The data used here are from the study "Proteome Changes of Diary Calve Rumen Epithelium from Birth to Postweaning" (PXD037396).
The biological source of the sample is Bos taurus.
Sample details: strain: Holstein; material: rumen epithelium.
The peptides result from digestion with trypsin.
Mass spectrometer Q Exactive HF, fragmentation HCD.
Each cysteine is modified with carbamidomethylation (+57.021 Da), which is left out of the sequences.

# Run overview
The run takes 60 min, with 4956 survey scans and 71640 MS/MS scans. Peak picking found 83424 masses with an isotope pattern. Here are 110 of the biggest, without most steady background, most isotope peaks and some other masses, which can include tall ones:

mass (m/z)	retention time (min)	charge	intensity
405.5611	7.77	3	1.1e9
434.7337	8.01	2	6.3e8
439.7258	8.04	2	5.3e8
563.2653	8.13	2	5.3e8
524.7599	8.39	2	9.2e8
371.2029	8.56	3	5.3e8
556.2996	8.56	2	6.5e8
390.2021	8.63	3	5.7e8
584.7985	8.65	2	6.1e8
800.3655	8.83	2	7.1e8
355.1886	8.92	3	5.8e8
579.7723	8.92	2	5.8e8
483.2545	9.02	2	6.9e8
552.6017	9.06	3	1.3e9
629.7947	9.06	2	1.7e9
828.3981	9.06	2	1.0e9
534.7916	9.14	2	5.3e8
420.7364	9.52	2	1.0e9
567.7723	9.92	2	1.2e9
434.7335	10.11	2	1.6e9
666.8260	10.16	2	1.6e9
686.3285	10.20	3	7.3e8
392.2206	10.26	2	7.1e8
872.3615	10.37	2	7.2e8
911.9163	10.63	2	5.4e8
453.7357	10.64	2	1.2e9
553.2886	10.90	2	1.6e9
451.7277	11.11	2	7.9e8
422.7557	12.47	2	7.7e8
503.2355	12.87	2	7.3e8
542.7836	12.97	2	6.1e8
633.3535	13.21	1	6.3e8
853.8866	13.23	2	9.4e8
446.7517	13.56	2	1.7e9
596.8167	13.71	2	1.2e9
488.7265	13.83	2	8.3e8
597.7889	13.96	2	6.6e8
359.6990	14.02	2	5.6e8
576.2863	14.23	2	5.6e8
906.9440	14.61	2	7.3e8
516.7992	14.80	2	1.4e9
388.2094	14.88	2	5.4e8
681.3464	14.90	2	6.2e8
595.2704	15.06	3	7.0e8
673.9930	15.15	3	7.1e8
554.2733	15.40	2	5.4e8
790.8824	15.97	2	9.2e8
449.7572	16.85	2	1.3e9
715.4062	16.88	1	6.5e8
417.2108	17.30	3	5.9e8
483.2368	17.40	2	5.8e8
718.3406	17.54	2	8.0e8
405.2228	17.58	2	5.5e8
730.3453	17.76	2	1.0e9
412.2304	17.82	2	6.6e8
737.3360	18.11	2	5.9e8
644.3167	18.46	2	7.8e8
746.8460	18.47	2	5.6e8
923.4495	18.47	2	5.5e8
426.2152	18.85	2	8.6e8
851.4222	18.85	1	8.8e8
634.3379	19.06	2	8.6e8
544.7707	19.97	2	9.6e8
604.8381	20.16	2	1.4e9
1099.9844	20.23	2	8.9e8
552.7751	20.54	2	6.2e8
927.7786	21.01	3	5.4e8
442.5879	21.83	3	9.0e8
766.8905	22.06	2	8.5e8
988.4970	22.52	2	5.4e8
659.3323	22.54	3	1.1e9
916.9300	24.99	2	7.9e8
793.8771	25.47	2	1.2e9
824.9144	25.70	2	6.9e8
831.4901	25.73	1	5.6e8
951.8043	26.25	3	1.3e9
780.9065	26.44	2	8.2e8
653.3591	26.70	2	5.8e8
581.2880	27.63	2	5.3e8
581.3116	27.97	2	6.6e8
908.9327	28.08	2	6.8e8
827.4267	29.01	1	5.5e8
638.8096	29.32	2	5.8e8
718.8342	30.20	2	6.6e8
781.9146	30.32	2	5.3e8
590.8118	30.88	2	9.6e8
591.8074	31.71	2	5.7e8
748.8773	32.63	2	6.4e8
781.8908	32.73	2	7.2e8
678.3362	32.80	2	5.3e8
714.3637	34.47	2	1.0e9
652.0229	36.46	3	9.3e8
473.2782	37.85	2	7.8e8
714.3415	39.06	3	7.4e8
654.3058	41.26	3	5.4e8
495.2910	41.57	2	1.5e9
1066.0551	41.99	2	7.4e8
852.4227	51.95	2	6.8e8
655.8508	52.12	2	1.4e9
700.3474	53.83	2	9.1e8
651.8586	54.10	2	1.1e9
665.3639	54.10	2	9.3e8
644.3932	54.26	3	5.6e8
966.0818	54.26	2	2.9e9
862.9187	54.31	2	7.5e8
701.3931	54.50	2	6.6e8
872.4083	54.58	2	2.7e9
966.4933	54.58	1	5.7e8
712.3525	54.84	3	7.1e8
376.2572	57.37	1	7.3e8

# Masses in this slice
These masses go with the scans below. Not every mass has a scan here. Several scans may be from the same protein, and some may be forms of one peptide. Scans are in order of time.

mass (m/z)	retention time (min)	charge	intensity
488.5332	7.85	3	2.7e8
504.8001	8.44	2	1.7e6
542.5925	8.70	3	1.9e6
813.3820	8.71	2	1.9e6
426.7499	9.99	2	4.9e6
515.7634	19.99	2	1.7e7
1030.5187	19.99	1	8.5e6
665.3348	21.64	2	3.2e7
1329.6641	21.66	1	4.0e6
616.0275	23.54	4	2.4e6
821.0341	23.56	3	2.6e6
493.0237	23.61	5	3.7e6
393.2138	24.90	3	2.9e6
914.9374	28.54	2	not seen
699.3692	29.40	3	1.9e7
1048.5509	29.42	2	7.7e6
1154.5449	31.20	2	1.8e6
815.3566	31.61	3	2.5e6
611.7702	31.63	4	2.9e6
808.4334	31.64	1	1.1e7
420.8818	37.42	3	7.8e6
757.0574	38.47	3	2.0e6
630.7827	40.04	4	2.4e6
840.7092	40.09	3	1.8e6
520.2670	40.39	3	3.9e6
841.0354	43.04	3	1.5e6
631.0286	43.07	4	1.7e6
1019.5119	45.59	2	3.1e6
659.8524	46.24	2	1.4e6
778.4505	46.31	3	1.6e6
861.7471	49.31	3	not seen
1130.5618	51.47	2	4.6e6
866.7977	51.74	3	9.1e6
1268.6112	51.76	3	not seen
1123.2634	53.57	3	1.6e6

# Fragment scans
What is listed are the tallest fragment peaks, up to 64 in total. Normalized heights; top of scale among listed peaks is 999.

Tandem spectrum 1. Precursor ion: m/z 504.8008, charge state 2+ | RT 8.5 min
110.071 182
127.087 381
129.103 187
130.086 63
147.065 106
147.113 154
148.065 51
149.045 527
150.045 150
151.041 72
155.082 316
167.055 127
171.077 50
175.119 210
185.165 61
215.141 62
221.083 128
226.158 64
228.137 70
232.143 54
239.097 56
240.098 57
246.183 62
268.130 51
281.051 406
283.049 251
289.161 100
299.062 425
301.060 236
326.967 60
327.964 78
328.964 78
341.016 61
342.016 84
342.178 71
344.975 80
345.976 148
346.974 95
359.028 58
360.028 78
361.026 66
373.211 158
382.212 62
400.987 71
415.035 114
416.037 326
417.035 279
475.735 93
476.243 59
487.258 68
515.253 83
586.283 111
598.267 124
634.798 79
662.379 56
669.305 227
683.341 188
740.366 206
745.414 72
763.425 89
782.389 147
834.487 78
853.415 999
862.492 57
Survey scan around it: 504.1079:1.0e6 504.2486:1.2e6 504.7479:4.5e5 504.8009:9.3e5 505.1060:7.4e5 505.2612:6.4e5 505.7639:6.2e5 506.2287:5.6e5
Ranking:
  RHGPTITVK, probability 0.90
Protein: Protein AMBP (AMBP, P00978)
Ion assignments: 110.071 [Imm-H] | 129.103 [y1-H2O] | 130.086 [y1-NH3] | 147.113 [y1] | 246.183 [y2] | 373.211 [b7-H2O(2+)] | 382.212 [b7(2+)] | 662.379 [b6] | 745.414 [b7-H2O] | 763.425 [b7] | 834.487 [y8-H2O] | 862.492 [b8]
Probable co-eluting peptide: AGVLAGHDNR, charge 2, m/z 505.26; its peaks: 175.119 [y1] | 228.137 [b3] | 289.161 [y2] | 598.267 [y5] | 669.305 [y6] | 782.389 [y7]

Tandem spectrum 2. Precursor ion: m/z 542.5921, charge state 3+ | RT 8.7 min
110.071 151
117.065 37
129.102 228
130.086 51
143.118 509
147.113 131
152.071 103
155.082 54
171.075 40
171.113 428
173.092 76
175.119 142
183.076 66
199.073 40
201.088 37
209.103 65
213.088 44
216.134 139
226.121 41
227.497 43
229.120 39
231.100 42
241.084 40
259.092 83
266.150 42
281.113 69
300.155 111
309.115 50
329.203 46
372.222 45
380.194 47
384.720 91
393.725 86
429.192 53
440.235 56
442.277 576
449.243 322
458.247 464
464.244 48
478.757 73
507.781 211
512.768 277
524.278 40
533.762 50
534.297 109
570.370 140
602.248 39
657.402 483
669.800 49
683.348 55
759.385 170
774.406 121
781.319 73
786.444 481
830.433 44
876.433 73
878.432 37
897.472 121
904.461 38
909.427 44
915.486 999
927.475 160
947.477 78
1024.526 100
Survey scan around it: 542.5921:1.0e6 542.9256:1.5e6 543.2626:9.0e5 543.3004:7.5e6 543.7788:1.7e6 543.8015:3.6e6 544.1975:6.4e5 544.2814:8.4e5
Ranking:
  EAGSEGAPPAPEEEKK, probability 0.90
Protein: Hypoxia up-regulated protein 1 (HYOU1, A0A3Q1MJM1)
Ion assignments: 129.102 [y1-H2O] | 130.086 [y1-NH3] | 147.113 [y1] | 173.092 [a2] | 183.076 [b2-H2O] | 201.088 [b2] | 380.194 [y6(2+)] | 464.244 [y8(2+)] | 512.768 [y9(2+)] | 602.248 [b7] | 759.385 [y6] | 830.433 [y7] | 927.475 [y8] | 1024.526 [y9]
Probable co-eluting peptide: AVEESKPGLR, charge 2, m/z 543.30; its peaks: 171.113 [b2] | 175.119 [y1] | 300.155 [b3] | 442.277 [y4] | 570.370 [y5] | 657.402 [y6] | 786.444 [y7] | 915.486 [y8]

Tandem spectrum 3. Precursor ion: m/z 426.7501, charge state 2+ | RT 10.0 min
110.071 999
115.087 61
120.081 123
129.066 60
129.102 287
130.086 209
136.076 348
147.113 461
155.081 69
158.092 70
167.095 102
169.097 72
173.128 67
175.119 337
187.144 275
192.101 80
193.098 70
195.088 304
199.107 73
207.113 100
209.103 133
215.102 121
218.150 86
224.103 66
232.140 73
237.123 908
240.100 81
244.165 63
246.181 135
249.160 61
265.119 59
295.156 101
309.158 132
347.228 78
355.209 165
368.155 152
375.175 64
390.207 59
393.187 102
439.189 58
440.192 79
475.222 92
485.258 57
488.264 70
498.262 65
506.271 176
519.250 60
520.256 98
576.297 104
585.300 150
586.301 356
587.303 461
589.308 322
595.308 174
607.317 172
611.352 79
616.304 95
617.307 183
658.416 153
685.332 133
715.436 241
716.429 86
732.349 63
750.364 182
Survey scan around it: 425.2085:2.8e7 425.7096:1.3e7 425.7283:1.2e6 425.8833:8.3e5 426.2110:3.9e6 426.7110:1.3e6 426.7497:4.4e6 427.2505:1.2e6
Compared with scan 1, the neutral mass is about 156.10 Da lighter. Shared peaks include scan 1's y1 and y2. Shifted by that mass: scan 1's b6 to 506.271 (b5 here), b7 to 607.317 (b6 here).
Ranking:
  HGPTITVK, probability 0.99
Protein: Protein AMBP (AMBP, P00978)
Ion assignments: 110.071 [Imm-H] | 129.102 [y1-H2O] | 130.086 [y1-NH3] | 147.113 [y1] | 167.095 [a2] | 195.088 [b2] | 246.181 [y2] | 295.156 [b6-H2O(2+)] | 347.228 [y3] | 375.175 [b4-H2O] | 393.187 [b4] | 488.264 [b5-H2O] | 506.271 [b5] | 589.308 [b6-H2O] | 607.317 [b6] | 658.416 [y6] | 715.436 [y7]

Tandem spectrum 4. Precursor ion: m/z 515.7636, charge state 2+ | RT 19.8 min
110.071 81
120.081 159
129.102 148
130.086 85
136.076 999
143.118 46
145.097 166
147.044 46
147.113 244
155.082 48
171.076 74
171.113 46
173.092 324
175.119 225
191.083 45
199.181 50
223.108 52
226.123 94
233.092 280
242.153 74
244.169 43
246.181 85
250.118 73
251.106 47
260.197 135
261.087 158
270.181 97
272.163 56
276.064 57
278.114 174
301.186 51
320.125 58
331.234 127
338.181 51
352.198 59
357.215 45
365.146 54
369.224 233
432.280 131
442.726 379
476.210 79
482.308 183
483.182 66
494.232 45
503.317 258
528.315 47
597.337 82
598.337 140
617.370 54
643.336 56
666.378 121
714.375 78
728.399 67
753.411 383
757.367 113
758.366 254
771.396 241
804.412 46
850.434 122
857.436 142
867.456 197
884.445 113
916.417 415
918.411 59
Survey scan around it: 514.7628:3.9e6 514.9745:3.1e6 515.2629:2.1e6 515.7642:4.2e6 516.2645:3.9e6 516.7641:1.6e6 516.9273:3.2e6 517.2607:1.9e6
Ranking:
  YNSYATALK, probability 0.99
Protein: Carbonic anhydrase 3 (CA3, Q3SZX4)
Ion assignments: 129.102 [y1-H2O] | 130.086 [y1-NH3] | 136.076 [Imm-Y] | 147.113 [y1] | 250.118 [a2] | 260.197 [y2] | 261.087 [b2-NH3] | 278.114 [b2] | 331.234 [y3] | 357.215 [internal-ATAL] | 365.146 [b3] | 432.280 [y4] | 503.317 [y5] | 666.378 [y6] | 753.411 [y7] | 850.434 [y8-NH3] | 867.456 [y8]
Probable co-eluting peptide: TAVCDIPPR, charge 2, m/z 514.76; its peaks: 173.092 [b2] | 175.119 [y1] | 272.163 [b3] | 369.224 [y3] | 482.308 [y4] | 597.337 [y5] | 757.367 [y6]

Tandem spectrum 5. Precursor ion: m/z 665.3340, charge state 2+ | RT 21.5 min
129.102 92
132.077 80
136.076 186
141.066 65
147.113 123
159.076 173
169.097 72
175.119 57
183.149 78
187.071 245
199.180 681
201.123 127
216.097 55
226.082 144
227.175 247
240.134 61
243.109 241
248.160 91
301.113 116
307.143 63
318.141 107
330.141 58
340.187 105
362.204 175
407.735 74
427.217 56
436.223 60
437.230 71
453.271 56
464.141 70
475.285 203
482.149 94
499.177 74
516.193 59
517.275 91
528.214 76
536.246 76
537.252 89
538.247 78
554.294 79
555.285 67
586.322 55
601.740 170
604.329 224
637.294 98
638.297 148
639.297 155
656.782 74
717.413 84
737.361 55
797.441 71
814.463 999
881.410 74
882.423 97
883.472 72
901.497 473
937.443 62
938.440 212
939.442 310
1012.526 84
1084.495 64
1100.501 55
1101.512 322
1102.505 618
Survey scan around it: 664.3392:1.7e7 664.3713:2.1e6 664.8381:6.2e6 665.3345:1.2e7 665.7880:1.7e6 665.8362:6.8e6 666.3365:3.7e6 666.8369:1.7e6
Ranking:
  GENQSPIELNTK, probability 0.99
Protein: Carbonic anhydrase 3 (CA3, Q3SZX4)
Ion assignments: 129.102 [y1-H2O] | 147.113 [y1] | 159.076 [a2] | 187.071 [b2] | 248.160 [y2] | 301.113 [b3] | 330.141 [internal-NQS] | 340.187 [internal-PIE] | 362.204 [y3] | 407.735 [y7(2+)] | 427.217 [internal-SPIE] | 453.271 [internal-PIEL] | 475.285 [y4] | 499.177 [b5-NH3] | 586.322 [y5-H2O] | 604.329 [y5] | 717.413 [y6] | 797.441 [y7-NH3] | 814.463 [y7] | 901.497 [y8] | 1012.526 [y9-NH3]

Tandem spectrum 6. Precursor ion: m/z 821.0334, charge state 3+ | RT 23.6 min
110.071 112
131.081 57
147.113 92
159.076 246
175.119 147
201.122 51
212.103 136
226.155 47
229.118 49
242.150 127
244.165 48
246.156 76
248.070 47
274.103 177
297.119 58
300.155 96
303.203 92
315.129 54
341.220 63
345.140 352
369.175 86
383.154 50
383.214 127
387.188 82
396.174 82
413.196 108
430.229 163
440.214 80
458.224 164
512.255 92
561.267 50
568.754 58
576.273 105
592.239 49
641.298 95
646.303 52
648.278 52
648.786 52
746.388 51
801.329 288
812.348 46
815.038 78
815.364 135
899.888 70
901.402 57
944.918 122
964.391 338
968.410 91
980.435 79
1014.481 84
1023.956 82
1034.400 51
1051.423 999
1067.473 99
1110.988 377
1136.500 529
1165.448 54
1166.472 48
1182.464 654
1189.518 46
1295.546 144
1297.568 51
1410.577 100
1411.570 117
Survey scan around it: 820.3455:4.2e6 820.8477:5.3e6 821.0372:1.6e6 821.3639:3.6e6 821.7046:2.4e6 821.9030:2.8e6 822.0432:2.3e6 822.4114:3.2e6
Ranking:
  QFHLHWGSSDDHGSEHSVDGVK, probability 0.90
Protein: Carbonic anhydrase 3 (CA3, Q3SZX4)
Ion assignments: 110.071 [Imm-H] | 147.113 [y1] | 303.203 [y3] | 396.174 [b3-NH3] | 413.196 [b3] | 576.273 [y11(2+)] | 646.303 [b5-NH3] | 815.038 [precursor-H2O(3+)] | 815.364 [precursor-NH3(3+)] | 899.888 [y17(2+)] | 964.391 [b17-NH3(2+)] | 968.410 [y18(2+)] | 1014.481 [y10]

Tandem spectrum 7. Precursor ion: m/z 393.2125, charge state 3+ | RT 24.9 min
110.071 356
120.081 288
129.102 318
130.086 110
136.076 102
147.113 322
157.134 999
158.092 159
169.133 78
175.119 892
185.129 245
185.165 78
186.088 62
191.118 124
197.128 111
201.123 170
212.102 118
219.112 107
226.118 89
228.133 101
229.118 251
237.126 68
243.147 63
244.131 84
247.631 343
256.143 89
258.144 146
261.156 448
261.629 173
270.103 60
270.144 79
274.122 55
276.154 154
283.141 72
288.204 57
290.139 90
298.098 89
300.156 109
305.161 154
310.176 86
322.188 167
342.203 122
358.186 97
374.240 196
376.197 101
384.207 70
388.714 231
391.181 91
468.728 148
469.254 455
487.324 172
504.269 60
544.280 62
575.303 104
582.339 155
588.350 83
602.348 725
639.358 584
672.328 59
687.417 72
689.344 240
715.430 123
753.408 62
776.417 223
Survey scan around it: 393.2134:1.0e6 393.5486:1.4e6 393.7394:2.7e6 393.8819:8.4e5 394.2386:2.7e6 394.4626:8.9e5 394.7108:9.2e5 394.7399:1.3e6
Ranking:
  KLCHGLFFR, probability 0.99
Protein: Hypoxia up-regulated protein 1 (HYOU1, A0A3Q1MJM1)
Ion assignments: 110.071 [Imm-H] | 120.081 [Imm-F] | 158.092 [y1-NH3] | 175.119 [y1] | 261.629 [b4-NH3(2+)] | 270.144 [b4(2+)] | 290.139 [b5-NH3(2+)] | 305.161 [y2-NH3] | 322.188 [y2] | 384.207 [b3-H2O] | 388.714 [y6(2+)] | 468.728 [y7(2+)] | 469.254 [y3] | 582.339 [y4] | 639.358 [y5] | 776.417 [y6]

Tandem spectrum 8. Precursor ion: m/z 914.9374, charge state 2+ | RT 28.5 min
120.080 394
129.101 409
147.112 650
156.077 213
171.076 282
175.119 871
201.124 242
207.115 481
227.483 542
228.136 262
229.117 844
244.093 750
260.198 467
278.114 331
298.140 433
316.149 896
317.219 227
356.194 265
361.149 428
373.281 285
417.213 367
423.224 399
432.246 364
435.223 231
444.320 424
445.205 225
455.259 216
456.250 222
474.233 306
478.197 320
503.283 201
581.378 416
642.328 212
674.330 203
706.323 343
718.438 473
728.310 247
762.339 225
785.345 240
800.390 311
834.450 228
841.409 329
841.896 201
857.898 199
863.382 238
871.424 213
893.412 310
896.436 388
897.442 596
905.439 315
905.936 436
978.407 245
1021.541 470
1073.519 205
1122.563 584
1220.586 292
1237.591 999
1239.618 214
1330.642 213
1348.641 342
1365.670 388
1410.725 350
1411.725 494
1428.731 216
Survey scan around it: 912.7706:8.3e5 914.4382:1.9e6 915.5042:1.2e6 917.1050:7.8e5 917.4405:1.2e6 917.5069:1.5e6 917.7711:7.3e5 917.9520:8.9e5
Ranking:
  LDSFQDTGMDHHALLK at M+1, probability 0.99
Protein: Nucleobindin 2 (NUCB2, F6Q8A8)
Ion assignments: 120.080 [Imm-F] | 129.101 [y1-H2O] | 147.112 [y1] | 201.124 [a2] | 229.117 [b2] | 244.093 [internal-QD] | 260.198 [y2] | 298.140 [b3-H2O] | 316.149 [b3] | 373.281 [y3] | 444.320 [y4] | 445.205 [b4-H2O] | 474.233 [y8-NH3(2+)] | 478.197 [internal-DSFQ] | 581.378 [y5] | 674.330 [y12-H2O(2+)] | 718.438 [y6] | 728.310 [b13(2+)] | 800.390 [y14(2+)] | 857.898 [y15(2+)] | 905.439 [precursor-H2O(2+)] | 905.936 [precursor-NH3(2+)] | 1021.541 [y9] | 1122.563 [y10] | 1220.586 [y11-NH3] | 1237.591 [y11] | 1348.641 [y12-NH3] | 1365.670 [y12]

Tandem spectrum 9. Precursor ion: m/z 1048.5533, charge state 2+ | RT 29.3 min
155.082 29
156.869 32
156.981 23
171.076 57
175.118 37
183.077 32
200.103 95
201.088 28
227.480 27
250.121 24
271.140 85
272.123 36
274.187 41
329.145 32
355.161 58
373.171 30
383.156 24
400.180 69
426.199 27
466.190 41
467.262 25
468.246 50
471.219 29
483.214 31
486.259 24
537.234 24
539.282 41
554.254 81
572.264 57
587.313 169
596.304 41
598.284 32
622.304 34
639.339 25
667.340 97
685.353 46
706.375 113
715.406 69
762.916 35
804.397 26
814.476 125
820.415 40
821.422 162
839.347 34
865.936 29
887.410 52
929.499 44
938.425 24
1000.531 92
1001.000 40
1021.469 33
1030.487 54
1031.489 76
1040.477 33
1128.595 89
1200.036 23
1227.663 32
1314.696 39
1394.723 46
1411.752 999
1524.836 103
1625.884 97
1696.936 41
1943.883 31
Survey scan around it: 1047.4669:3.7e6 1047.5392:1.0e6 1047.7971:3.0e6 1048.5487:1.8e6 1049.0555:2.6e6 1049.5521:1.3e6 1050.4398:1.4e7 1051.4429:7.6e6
Ranking:
  AQAEATLPSVQADVKPSEVR, probability 0.99
Protein: AHNAK nucleoprotein 2 (AHNAK2, A0A3Q1MK97)
Ion assignments: 175.118 [y1] | 183.077 [b2-NH3] | 200.103 [b2] | 201.088 [internal-AE] | 271.140 [b3] | 272.123 [internal-AEA] | 274.187 [y2] | 329.145 [internal-QAE] | 373.171 [internal-AEAT] | 383.156 [b4-NH3] | 400.180 [b4] | 471.219 [b5] | 554.254 [b6-H2O] | 572.264 [b6] | 587.313 [y5] | 598.284 [internal-PSVQAD] | 667.340 [b7-H2O] | 685.353 [b7] | 706.375 [y13(2+)] | 715.406 [y6] | 762.916 [y14(2+)] | 814.476 [y7] | 929.499 [y8] | 1000.531 [y9] | 1128.595 [y10] | 1227.663 [y11] | 1314.696 [y12] | 1394.723 [y13-NH3] | 1411.752 [y13] | 1524.836 [y14] | 1625.884 [y15] | 1696.936 [y16]

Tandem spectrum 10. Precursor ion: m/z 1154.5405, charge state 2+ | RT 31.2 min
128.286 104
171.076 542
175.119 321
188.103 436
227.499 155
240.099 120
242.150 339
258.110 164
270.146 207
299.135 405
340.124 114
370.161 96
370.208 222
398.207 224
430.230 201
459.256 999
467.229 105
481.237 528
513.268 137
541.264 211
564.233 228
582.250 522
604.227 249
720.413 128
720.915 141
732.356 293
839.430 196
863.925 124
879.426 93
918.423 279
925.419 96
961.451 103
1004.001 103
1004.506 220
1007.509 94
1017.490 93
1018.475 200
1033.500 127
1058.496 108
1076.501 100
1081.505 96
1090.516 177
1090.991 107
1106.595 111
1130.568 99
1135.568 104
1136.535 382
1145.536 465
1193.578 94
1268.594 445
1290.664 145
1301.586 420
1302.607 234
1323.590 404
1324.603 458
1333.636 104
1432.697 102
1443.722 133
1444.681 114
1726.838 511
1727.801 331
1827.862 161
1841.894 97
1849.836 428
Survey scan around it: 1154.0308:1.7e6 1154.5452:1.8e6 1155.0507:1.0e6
Ranking:
  EISHDPSLKPWTASYDPGSAK plus a sodium ion in place of a proton (+21.982 Da), site not determined, probability 0.40
Protein: Carbonic anhydrase 3 (CA3, Q3SZX4), if the peptide is right
Ion assignments: 340.124 [internal-SHD] | 459.256 [y5] | 467.229 [b4] | 564.233 [b5-H2O] | 582.250 [b5] | 863.925 [y16(2+)] | 879.426 [b8] | 925.419 [b16(2+)] | 1007.509 [b9] | 1033.500 [y19(2+)] | 1081.505 [b20(2+)] | 1145.536 [precursor-H2O(2+)] | 1290.664 [b11] | 1301.586 [y12] | 1726.838 [y16] | 1841.894 [y17] | 1849.836 [b16]

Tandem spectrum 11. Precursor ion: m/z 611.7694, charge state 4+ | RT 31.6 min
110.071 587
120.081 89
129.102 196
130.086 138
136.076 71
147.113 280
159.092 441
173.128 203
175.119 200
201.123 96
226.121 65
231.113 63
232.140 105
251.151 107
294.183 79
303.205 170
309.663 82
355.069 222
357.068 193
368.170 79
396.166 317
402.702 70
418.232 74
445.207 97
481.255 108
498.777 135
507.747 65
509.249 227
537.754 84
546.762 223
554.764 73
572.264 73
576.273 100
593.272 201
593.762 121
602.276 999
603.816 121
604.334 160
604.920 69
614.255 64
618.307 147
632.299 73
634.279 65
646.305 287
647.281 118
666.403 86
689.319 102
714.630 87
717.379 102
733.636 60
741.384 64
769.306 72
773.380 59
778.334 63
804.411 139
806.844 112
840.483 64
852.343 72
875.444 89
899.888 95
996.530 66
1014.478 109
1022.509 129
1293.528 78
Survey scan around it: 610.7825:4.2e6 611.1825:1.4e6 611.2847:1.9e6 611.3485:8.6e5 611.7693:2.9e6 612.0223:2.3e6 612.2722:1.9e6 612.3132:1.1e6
Against scan 6, the neutral mass is about 17.03 Da lighter. Shared peaks include scan 6's y1, y3, y10, y11(2+) and y17(2+). Shifted by that mass: scan 6's b3 to 396.166.
Ranking:
  [Gln->pyro-Glu]-QFHLHWGSSDDHGSEHSVDGVK, probability 0.99
Protein: Carbonic anhydrase 3 (CA3, Q3SZX4)
Ion assignments: 110.071 [Imm-H] | 120.081 [Imm-F] | 129.102 [y1-H2O] | 130.086 [y1-NH3] | 147.113 [y1] | 159.092 [Imm-W] | 231.113 [a2] | 251.151 [internal-HL] | 303.205 [y3] | 368.170 [a3] | 396.166 [b3] | 418.232 [y4] | 445.207 [b7(2+)] | 481.255 [a4] | 507.747 [y10(2+)] | 509.249 [b4] | 576.273 [y11(2+)] | 604.334 [y6] | 614.255 [b16(3+)] | 646.305 [b5] | 714.630 [b19(3+)] | 733.636 [b20(3+)] | 741.384 [y7] | 778.334 [y15(2+)] | 806.844 [y16(2+)] | 852.343 [b15(2+)] | 899.888 [y17(2+)] | 1014.478 [y10] | 1293.528 [b11]

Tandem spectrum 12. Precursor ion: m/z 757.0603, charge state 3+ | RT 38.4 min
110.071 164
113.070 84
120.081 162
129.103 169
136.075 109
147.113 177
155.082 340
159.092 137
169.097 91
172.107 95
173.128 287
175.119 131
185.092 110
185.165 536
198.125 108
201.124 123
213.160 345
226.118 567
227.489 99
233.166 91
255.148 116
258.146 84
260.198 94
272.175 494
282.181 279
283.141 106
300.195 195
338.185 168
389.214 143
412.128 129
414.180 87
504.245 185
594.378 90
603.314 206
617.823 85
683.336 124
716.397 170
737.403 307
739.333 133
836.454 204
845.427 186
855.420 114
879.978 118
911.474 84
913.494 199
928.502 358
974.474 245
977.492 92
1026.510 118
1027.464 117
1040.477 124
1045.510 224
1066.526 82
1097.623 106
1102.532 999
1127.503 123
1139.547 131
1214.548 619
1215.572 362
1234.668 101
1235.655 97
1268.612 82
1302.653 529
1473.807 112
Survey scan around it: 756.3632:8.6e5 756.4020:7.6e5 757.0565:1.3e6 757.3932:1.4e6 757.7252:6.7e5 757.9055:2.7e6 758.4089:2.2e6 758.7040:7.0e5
Ranking:
  GMPGAPSPTPAAHALGEEGPALIK, probability 0.90
Protein: AHNAK nucleoprotein 2 (AHNAK2, A0A3Q1MK97)
Ion assignments: 110.071 [Imm-H] | 129.103 [y1-H2O] | 147.113 [y1] | 260.198 [y2] | 414.180 [b5] | 737.403 [y15(2+)] | 836.454 [y17(2+)] | 879.978 [y18(2+)] | 913.494 [y9] | 928.502 [y19(2+)] | 1097.623 [y11] | 1234.668 [y12] | 1473.807 [y15]
Probable co-eluting peptide: LVSIGAEEIVDGNAK, charge 2, m/z 757.91; its peaks: 213.160 [b2] | 389.214 [y4] | 504.245 [y5] | 603.314 [y6] | 716.397 [y7] | 974.474 [y9] | 1045.510 [y10] | 1102.532 [y11] | 1302.653 [y13]

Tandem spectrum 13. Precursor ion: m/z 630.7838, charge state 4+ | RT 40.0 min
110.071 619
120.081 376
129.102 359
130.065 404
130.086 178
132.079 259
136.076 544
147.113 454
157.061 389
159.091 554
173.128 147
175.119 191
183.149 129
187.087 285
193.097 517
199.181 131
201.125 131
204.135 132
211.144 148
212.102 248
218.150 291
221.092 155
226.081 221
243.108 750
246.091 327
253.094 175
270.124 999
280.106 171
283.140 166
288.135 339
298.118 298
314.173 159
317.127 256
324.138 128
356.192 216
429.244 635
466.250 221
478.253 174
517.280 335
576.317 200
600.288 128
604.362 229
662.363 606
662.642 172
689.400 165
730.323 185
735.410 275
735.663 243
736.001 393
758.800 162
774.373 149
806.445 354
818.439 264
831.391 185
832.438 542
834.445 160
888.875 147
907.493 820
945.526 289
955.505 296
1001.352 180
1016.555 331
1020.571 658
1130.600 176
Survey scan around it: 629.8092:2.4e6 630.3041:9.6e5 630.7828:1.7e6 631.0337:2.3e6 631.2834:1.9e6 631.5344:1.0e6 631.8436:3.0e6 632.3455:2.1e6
Ranking:
  EWGYADHNGPDHWHELFPNAK, probability 0.99
Protein: Carbonic anhydrase 3 (CA3, Q3SZX4)
Ion assignments: 110.071 [Imm-H] | 120.081 [Imm-F] | 129.102 [y1-H2O] | 130.086 [y1-NH3] | 136.076 [Imm-Y] | 147.113 [y1] | 159.091 [Imm-W] | 201.125 [y2-NH3] | 218.150 [y2] | 283.140 [internal-PNA] | 288.135 [a2] | 298.118 [b2-H2O] | 429.244 [y4] | 478.253 [y8(2+)] | 576.317 [y5] | 600.288 [y15(3+)] | 689.400 [y6] | 730.323 [b18(3+)] | 735.663 [y19(3+)] | 736.001 [y19(3+)+i] | 774.373 [y13(2+)] | 818.439 [y7] | 831.391 [y14(2+)] | 955.505 [y8]

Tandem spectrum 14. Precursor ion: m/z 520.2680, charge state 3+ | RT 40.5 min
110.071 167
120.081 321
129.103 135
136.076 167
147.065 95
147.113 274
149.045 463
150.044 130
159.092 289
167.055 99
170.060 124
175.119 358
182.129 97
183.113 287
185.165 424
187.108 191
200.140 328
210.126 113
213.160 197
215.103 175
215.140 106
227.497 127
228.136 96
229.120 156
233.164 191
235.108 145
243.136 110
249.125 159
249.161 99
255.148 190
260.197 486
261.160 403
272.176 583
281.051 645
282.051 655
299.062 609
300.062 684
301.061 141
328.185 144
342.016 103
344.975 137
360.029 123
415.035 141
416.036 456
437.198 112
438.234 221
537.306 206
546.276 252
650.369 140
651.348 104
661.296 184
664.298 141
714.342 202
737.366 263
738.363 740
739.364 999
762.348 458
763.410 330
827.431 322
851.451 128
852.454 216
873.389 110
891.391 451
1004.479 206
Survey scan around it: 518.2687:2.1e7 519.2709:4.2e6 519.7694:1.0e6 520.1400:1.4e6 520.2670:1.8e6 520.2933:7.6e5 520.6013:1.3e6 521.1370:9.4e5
Ranking:
  QVIDVLETDSHFR, probability 0.99
Protein: Nucleobindin 2 (NUCB2, F6Q8A8)
Ion assignments: 110.071 [Imm-H] | 120.081 [Imm-F] | 175.119 [y1] | 200.140 [a2] | 210.126 [b2-H2O] | 228.136 [b2] | 328.185 [internal-VID] | 437.198 [y7-H2O(2+)] | 438.234 [b4-H2O] | 537.306 [b5-H2O] | 546.276 [y4] | 661.296 [y5] | 762.348 [y6] | 873.389 [y7-H2O] | 891.391 [y7] | 1004.479 [y8]

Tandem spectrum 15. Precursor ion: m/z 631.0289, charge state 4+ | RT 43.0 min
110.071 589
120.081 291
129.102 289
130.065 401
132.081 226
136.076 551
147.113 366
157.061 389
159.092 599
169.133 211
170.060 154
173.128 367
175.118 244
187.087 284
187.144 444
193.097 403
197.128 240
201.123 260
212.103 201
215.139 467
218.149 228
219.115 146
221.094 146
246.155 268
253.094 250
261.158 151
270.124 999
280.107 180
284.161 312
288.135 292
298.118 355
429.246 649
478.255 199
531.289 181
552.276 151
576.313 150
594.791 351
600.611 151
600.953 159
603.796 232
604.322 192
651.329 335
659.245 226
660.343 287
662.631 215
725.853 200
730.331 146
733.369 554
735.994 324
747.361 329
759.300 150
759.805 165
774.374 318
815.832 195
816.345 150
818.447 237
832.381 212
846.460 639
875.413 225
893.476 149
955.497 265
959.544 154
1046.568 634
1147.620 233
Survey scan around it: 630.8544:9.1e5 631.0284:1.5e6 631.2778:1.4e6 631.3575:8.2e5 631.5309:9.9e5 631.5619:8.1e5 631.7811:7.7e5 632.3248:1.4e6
Against scan 13, the neutral mass is about 0.98 Da heavier. Recurring here: that scan's y1, y2, y4, y5, y7, y8, y8(2+) and y13(2+). Moved by the same mass, divided by the ion's charge: that scan's y15(3+) to 600.611, y19(3+) to 735.994.
Ranking:
  EWGYADHN[Deamidated]GPDHWHELFPNAK, probability 0.85
Protein: Carbonic anhydrase 3 (CA3, Q3SZX4)
Ion assignments: 110.071 [Imm-H] | 120.081 [Imm-F] | 129.102 [y1-H2O] | 136.076 [Imm-Y] | 147.113 [y1] | 159.092 [Imm-W] | 201.123 [y2-NH3] | 218.149 [y2] | 288.135 [a2] | 298.118 [b2-H2O] | 429.246 [y4] | 478.255 [y8(2+)] | 576.313 [y5] | 600.611 [y15(3+)] | 662.631 [y17(3+)] | 735.994 [y19(3+)] | 774.374 [y13(2+)] | 818.447 [y7] | 955.497 [y8]

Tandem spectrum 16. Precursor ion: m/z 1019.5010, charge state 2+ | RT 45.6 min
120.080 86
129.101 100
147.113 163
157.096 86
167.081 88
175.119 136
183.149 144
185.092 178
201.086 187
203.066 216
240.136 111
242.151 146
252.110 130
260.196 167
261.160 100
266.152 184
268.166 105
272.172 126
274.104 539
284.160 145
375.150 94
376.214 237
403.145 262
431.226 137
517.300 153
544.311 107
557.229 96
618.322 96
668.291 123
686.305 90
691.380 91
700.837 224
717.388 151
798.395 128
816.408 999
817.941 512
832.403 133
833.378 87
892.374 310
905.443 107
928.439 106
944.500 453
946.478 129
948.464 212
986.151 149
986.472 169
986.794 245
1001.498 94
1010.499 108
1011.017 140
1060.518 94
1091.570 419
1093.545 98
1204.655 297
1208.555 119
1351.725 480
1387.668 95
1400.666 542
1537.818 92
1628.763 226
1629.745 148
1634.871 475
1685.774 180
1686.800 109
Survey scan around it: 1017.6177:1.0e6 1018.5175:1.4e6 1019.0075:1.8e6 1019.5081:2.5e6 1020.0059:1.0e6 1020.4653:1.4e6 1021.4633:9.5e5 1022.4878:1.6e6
Ranking:
  AAPLGPMPNEDIDVSNLER, probability 0.99
Protein: Large ribosomal subunit protein mL38 (MRPL38, Q3ZBF3)
Ion assignments: 175.119 [y1] | 240.136 [b3] | 618.322 [y5] | 700.837 [y12(2+)] | 717.388 [y6] | 948.464 [y17(2+)] | 1010.499 [precursor-H2O(2+)] | 1060.518 [y9] | 1400.666 [y12] | 1628.763 [y14] | 1685.774 [y15]

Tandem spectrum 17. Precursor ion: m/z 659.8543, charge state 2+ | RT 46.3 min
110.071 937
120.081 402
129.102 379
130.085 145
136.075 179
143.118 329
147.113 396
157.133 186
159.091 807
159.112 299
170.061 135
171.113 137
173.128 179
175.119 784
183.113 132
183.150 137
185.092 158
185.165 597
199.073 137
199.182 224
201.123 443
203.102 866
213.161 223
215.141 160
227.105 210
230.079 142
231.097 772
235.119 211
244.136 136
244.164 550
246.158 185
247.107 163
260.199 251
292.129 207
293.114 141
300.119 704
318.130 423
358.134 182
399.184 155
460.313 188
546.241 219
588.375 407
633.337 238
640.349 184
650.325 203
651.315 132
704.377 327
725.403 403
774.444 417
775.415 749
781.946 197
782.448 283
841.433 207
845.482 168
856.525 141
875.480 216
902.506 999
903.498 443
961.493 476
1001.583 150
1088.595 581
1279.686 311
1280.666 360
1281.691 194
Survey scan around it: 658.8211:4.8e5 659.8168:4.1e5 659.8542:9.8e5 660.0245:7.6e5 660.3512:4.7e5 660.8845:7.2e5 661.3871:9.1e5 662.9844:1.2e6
Ranking:
  TESVGAWGASILK, probability 0.99
Protein: AHNAK nucleoprotein 2 (AHNAK2, A0A3Q1MK97)
Ion assignments: 129.102 [y1-H2O] | 130.085 [y1-NH3] | 147.113 [y1] | 159.091 [Imm-W] | 203.102 [a2] | 231.097 [b2] | 260.199 [y2] | 300.119 [b3-H2O] | 318.130 [b3] | 399.184 [b4-H2O] | 460.313 [y4] | 588.375 [y6] | 774.444 [y7] | 845.482 [y8] | 902.506 [y9] | 1001.583 [y10] | 1088.595 [y11]

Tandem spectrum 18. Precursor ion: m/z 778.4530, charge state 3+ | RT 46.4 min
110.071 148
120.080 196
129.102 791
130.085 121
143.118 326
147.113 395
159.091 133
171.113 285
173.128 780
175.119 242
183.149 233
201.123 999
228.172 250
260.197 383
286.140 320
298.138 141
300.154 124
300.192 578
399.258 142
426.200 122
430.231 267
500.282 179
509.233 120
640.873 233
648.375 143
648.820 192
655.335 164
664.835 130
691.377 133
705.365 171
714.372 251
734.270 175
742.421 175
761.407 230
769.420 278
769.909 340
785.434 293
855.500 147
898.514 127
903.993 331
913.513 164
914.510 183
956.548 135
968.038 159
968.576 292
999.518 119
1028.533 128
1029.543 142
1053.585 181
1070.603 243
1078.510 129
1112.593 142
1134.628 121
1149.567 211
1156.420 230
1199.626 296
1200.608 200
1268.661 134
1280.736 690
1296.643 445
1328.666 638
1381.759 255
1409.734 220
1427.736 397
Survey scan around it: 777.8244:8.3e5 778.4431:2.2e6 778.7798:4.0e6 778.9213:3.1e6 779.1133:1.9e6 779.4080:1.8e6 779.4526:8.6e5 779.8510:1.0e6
Ranking: unknown

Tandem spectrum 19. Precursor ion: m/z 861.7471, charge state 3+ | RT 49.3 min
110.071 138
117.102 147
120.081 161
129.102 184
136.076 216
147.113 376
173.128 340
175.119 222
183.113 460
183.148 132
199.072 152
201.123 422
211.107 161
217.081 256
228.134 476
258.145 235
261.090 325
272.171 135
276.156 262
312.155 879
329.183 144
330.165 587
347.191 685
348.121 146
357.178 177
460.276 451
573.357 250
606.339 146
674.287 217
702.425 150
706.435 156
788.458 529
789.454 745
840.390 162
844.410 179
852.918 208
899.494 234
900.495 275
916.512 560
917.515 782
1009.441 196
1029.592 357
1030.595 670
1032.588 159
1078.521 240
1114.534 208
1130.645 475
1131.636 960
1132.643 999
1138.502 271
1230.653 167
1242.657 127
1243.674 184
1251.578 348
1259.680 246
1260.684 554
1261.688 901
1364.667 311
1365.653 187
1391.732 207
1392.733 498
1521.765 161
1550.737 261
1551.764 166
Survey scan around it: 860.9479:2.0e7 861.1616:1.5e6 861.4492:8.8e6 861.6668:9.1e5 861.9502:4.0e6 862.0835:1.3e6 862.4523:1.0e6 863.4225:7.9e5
Ranking:
  VQEAPIEEHWIIECNEGVFQR, probability 0.99
Protein: Guanidinoacetate N-methyltransferase (GAMT, Q2TBQ3)
Ion assignments: 110.071 [Imm-H] | 120.081 [Imm-F] | 175.119 [y1] | 211.107 [b2-NH3] | 228.134 [b2] | 329.183 [a3] | 357.178 [b3] | 606.339 [y5] | 844.410 [y13(2+)] | 1009.441 [y8] | 1078.521 [y17(2+)] | 1138.502 [y9] | 1251.578 [y10] | 1364.667 [y11] | 1550.737 [y12]

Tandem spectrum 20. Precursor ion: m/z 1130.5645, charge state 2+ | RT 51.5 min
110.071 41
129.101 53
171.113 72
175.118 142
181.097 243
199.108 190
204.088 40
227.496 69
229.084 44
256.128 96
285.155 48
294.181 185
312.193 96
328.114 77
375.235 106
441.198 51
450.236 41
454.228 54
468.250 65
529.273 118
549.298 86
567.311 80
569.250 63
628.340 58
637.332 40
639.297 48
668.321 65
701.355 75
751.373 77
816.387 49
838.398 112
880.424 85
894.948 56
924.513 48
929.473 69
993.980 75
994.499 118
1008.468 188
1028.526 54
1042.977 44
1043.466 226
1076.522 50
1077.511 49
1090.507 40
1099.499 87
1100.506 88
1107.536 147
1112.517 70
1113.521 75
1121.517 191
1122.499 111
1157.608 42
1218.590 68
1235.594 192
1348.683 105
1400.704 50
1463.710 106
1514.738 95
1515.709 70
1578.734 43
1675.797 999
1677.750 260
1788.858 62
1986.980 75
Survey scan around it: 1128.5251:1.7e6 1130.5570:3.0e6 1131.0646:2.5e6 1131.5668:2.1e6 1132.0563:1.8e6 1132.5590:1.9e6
Ranking:
  SSVPTLPDDIQVQENFDLSR, probability 0.99
Protein: Protein AMBP (AMBP, P00978)
Ion assignments: 171.113 [internal-PT-CO] | 175.118 [y1] | 181.097 [internal-PT-H2O] | 199.108 [internal-PT] | 256.128 [b3-H2O] | 294.181 [internal-PTL-H2O] | 312.193 [internal-PTL] | 328.114 [internal-PDD] | 375.235 [y3] | 441.198 [internal-LPDD] | 454.228 [b5-H2O] | 567.311 [b6-H2O] | 637.332 [y5] | 639.297 [internal-PTLPDD] | 668.321 [internal-PDDIQV] | 751.373 [y6] | 838.398 [y14(2+)] | 880.424 [y7] | 894.948 [y15(2+)] | 993.980 [y17(2+)] | 1008.468 [y8] | 1090.507 [y9-NH3] | 1107.536 [y9] | 1218.590 [y10-NH3] | 1235.594 [y10] | 1348.683 [y11] | 1463.710 [y12] | 1578.734 [y13] | 1675.797 [y14] | 1788.858 [y15] | 1986.980 [y17]

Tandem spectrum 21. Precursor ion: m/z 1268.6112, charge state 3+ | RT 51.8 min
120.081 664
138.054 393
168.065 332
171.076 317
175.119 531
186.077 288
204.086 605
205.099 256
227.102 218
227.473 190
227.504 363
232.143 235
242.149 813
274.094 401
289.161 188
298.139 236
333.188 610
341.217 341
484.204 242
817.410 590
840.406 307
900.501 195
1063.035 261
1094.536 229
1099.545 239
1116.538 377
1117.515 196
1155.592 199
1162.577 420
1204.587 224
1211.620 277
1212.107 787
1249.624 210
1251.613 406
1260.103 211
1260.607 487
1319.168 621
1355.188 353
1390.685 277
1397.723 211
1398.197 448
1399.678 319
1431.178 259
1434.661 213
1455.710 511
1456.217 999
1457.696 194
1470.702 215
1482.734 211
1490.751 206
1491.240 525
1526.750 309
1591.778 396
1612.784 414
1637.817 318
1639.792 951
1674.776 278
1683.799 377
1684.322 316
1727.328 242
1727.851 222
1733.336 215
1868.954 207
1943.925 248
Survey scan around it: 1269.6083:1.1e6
Ranking:
  FGFSSPEAADSAVDVQ[Deamidated]AAERPPALCLPSDAQGLDSAR, probability 0.25
Protein: AHNAK nucleoprotein 2 (AHNAK2, A0A3Q1MK97), if the peptide is right
Ion assignments: 120.081 [Imm-F] | 175.119 [y1] | 205.099 [b2] | 333.188 [y3] | 484.204 [internal-PEAAD] | 1116.538 [y11] | 1162.577 [y22(2+)] | 1211.620 [y12-H2O] | 1212.107 [y23(2+)] | 1260.607 [y24-H2O(2+)] | 1319.168 [y25(2+)] | 1398.197 [y27(2+)] | 1455.710 [y28(2+)] | 1456.217 [y28(2+)+i] | 1491.240 [y29(2+)] | 1526.750 [y30(2+)] | 1639.792 [y32(2+)] | 1727.328 [b34-H2O(2+)]

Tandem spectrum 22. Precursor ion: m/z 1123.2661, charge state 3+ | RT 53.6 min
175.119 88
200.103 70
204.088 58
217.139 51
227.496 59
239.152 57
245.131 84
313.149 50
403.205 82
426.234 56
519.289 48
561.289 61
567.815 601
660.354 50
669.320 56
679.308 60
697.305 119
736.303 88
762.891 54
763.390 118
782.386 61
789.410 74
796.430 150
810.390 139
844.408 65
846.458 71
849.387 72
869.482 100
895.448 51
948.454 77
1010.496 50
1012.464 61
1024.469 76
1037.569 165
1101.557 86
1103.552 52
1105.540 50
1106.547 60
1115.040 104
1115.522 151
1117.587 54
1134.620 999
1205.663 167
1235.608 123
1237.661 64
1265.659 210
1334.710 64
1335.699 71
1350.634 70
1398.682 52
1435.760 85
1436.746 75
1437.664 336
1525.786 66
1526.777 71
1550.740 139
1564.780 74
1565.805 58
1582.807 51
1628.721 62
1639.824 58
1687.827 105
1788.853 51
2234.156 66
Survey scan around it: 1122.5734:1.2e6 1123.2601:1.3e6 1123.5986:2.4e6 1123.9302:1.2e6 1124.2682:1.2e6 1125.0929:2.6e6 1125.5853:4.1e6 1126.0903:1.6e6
Ranking:
  VRPGEGSLPLQMPSGALLETEAPPAGPAGLDLAR, probability 0.90
Protein: AHNAK nucleoprotein 2 (AHNAK2, A0A3Q1MK97)
Ion assignments: 175.119 [y1] | 239.152 [b2-NH3] | 313.149 [internal-PSGA] | 426.234 [y9-H2O(2+)] | 519.289 [y11(2+)] | 567.815 [b11(2+)] | 789.410 [b16(2+)] | 796.430 [b8] | 869.482 [y9] | 1037.569 [y11] | 1117.587 [b22(2+)] | 1134.620 [b11] | 1205.663 [y13] | 1237.661 [a12] | 1265.659 [b12] | 1334.710 [y14] | 1435.760 [y15] | 1564.780 [y16] | 2234.156 [b22]

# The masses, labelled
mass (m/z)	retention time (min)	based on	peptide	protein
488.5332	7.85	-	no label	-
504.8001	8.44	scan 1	RHGPTITVK	AMBP
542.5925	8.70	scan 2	EAGSEGAPPAPEEEKK	HYOU1
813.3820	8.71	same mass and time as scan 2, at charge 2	EAGSEGAPPAPEEEKK	HYOU1
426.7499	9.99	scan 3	HGPTITVK	AMBP
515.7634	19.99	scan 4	YNSYATALK	CA3
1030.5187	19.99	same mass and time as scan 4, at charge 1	YNSYATALK	CA3
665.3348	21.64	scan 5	GENQSPIELNTK	CA3
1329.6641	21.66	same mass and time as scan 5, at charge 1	GENQSPIELNTK	CA3
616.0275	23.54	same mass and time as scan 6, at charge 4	QFHLHWGSSDDHGSEHSVDGVK	CA3
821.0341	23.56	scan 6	QFHLHWGSSDDHGSEHSVDGVK	CA3
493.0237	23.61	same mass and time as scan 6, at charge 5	QFHLHWGSSDDHGSEHSVDGVK	CA3
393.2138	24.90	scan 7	KLCHGLFFR	HYOU1
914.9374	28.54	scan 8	LDSFQDTGMDHHALLK at M+1	NUCB2
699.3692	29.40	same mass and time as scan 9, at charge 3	AQAEATLPSVQADVKPSEVR	AHNAK2
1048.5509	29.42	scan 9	AQAEATLPSVQADVKPSEVR	AHNAK2
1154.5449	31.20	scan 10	EISHDPSLKPWTASYDPGSAK with a sodium ion in place of a proton (+21.982 Da) (unlocalised) (only a guess)	CA3, if the peptide is right
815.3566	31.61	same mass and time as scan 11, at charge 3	[Gln->pyro-Glu]-QFHLHWGSSDDHGSEHSVDGVK	CA3
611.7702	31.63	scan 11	[Gln->pyro-Glu]-QFHLHWGSSDDHGSEHSVDGVK	CA3
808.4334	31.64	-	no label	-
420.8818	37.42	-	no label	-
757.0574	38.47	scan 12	GMPGAPSPTPAAHALGEEGPALIK	AHNAK2
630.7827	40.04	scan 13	EWGYADHNGPDHWHELFPNAK	CA3
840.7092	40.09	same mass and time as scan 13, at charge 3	EWGYADHNGPDHWHELFPNAK	CA3
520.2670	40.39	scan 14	QVIDVLETDSHFR	NUCB2
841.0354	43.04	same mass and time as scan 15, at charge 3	EWGYADHN[Deamidated]GPDHWHELFPNAK	CA3
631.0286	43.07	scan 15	EWGYADHN[Deamidated]GPDHWHELFPNAK	CA3
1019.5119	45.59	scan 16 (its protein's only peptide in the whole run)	AAPLGPMPNEDIDVSNLER	MRPL38 (rests on one peptide)
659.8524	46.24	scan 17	TESVGAWGASILK	AHNAK2
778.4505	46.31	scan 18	no label	-
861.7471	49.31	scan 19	VQEAPIEEHWIIECNEGVFQR	GAMT
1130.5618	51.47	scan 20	SSVPTLPDDIQVQENFDLSR	AMBP
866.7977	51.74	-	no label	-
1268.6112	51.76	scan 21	FGFSSPEAADSAVDVQ[Deamidated]AAERPPALCLPSDAQGLDSAR (only a guess)	AHNAK2, if the peptide is right
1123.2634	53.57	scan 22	VRPGEGSLPLQMPSGALLETEAPPAGPAGLDLAR	AHNAK2

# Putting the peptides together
- Scans 1, 3 and 20: 3 peptides of Protein AMBP (AMBP, P00978). These scans cover residues 20-39 and 141-149 of its 352 residues.
- Scans 2 and 7: 2 peptides of Hypoxia up-regulated protein 1 (HYOU1, A0A3Q1MJM1). These scans cover residues 718-733 and 850-858 of its 1049 residues.
- Scans 4, 5, 6, 11, 13 and 15: 4 peptides of Carbonic anhydrase 3 (CA3, Q3SZX4). These scans cover residues 4-36, 92-113 and 127-135 of its 260 residues. Scan 10 may belong here too.
- Scans 8 and 14: 2 peptides of Nucleobindin 2 (NUCB2, F6Q8A8). These scans cover residues 74-86 and 136-151 of its 429 residues.
- Scans 9, 12, 17 and 22: 4 peptides of AHNAK nucleoprotein 2 (AHNAK2, A0A3Q1MK97). These scans cover residues 532-551, 5148-5171, 5229-5262 and 5349-5361 of its 5697 residues. Scan 21 may belong here too.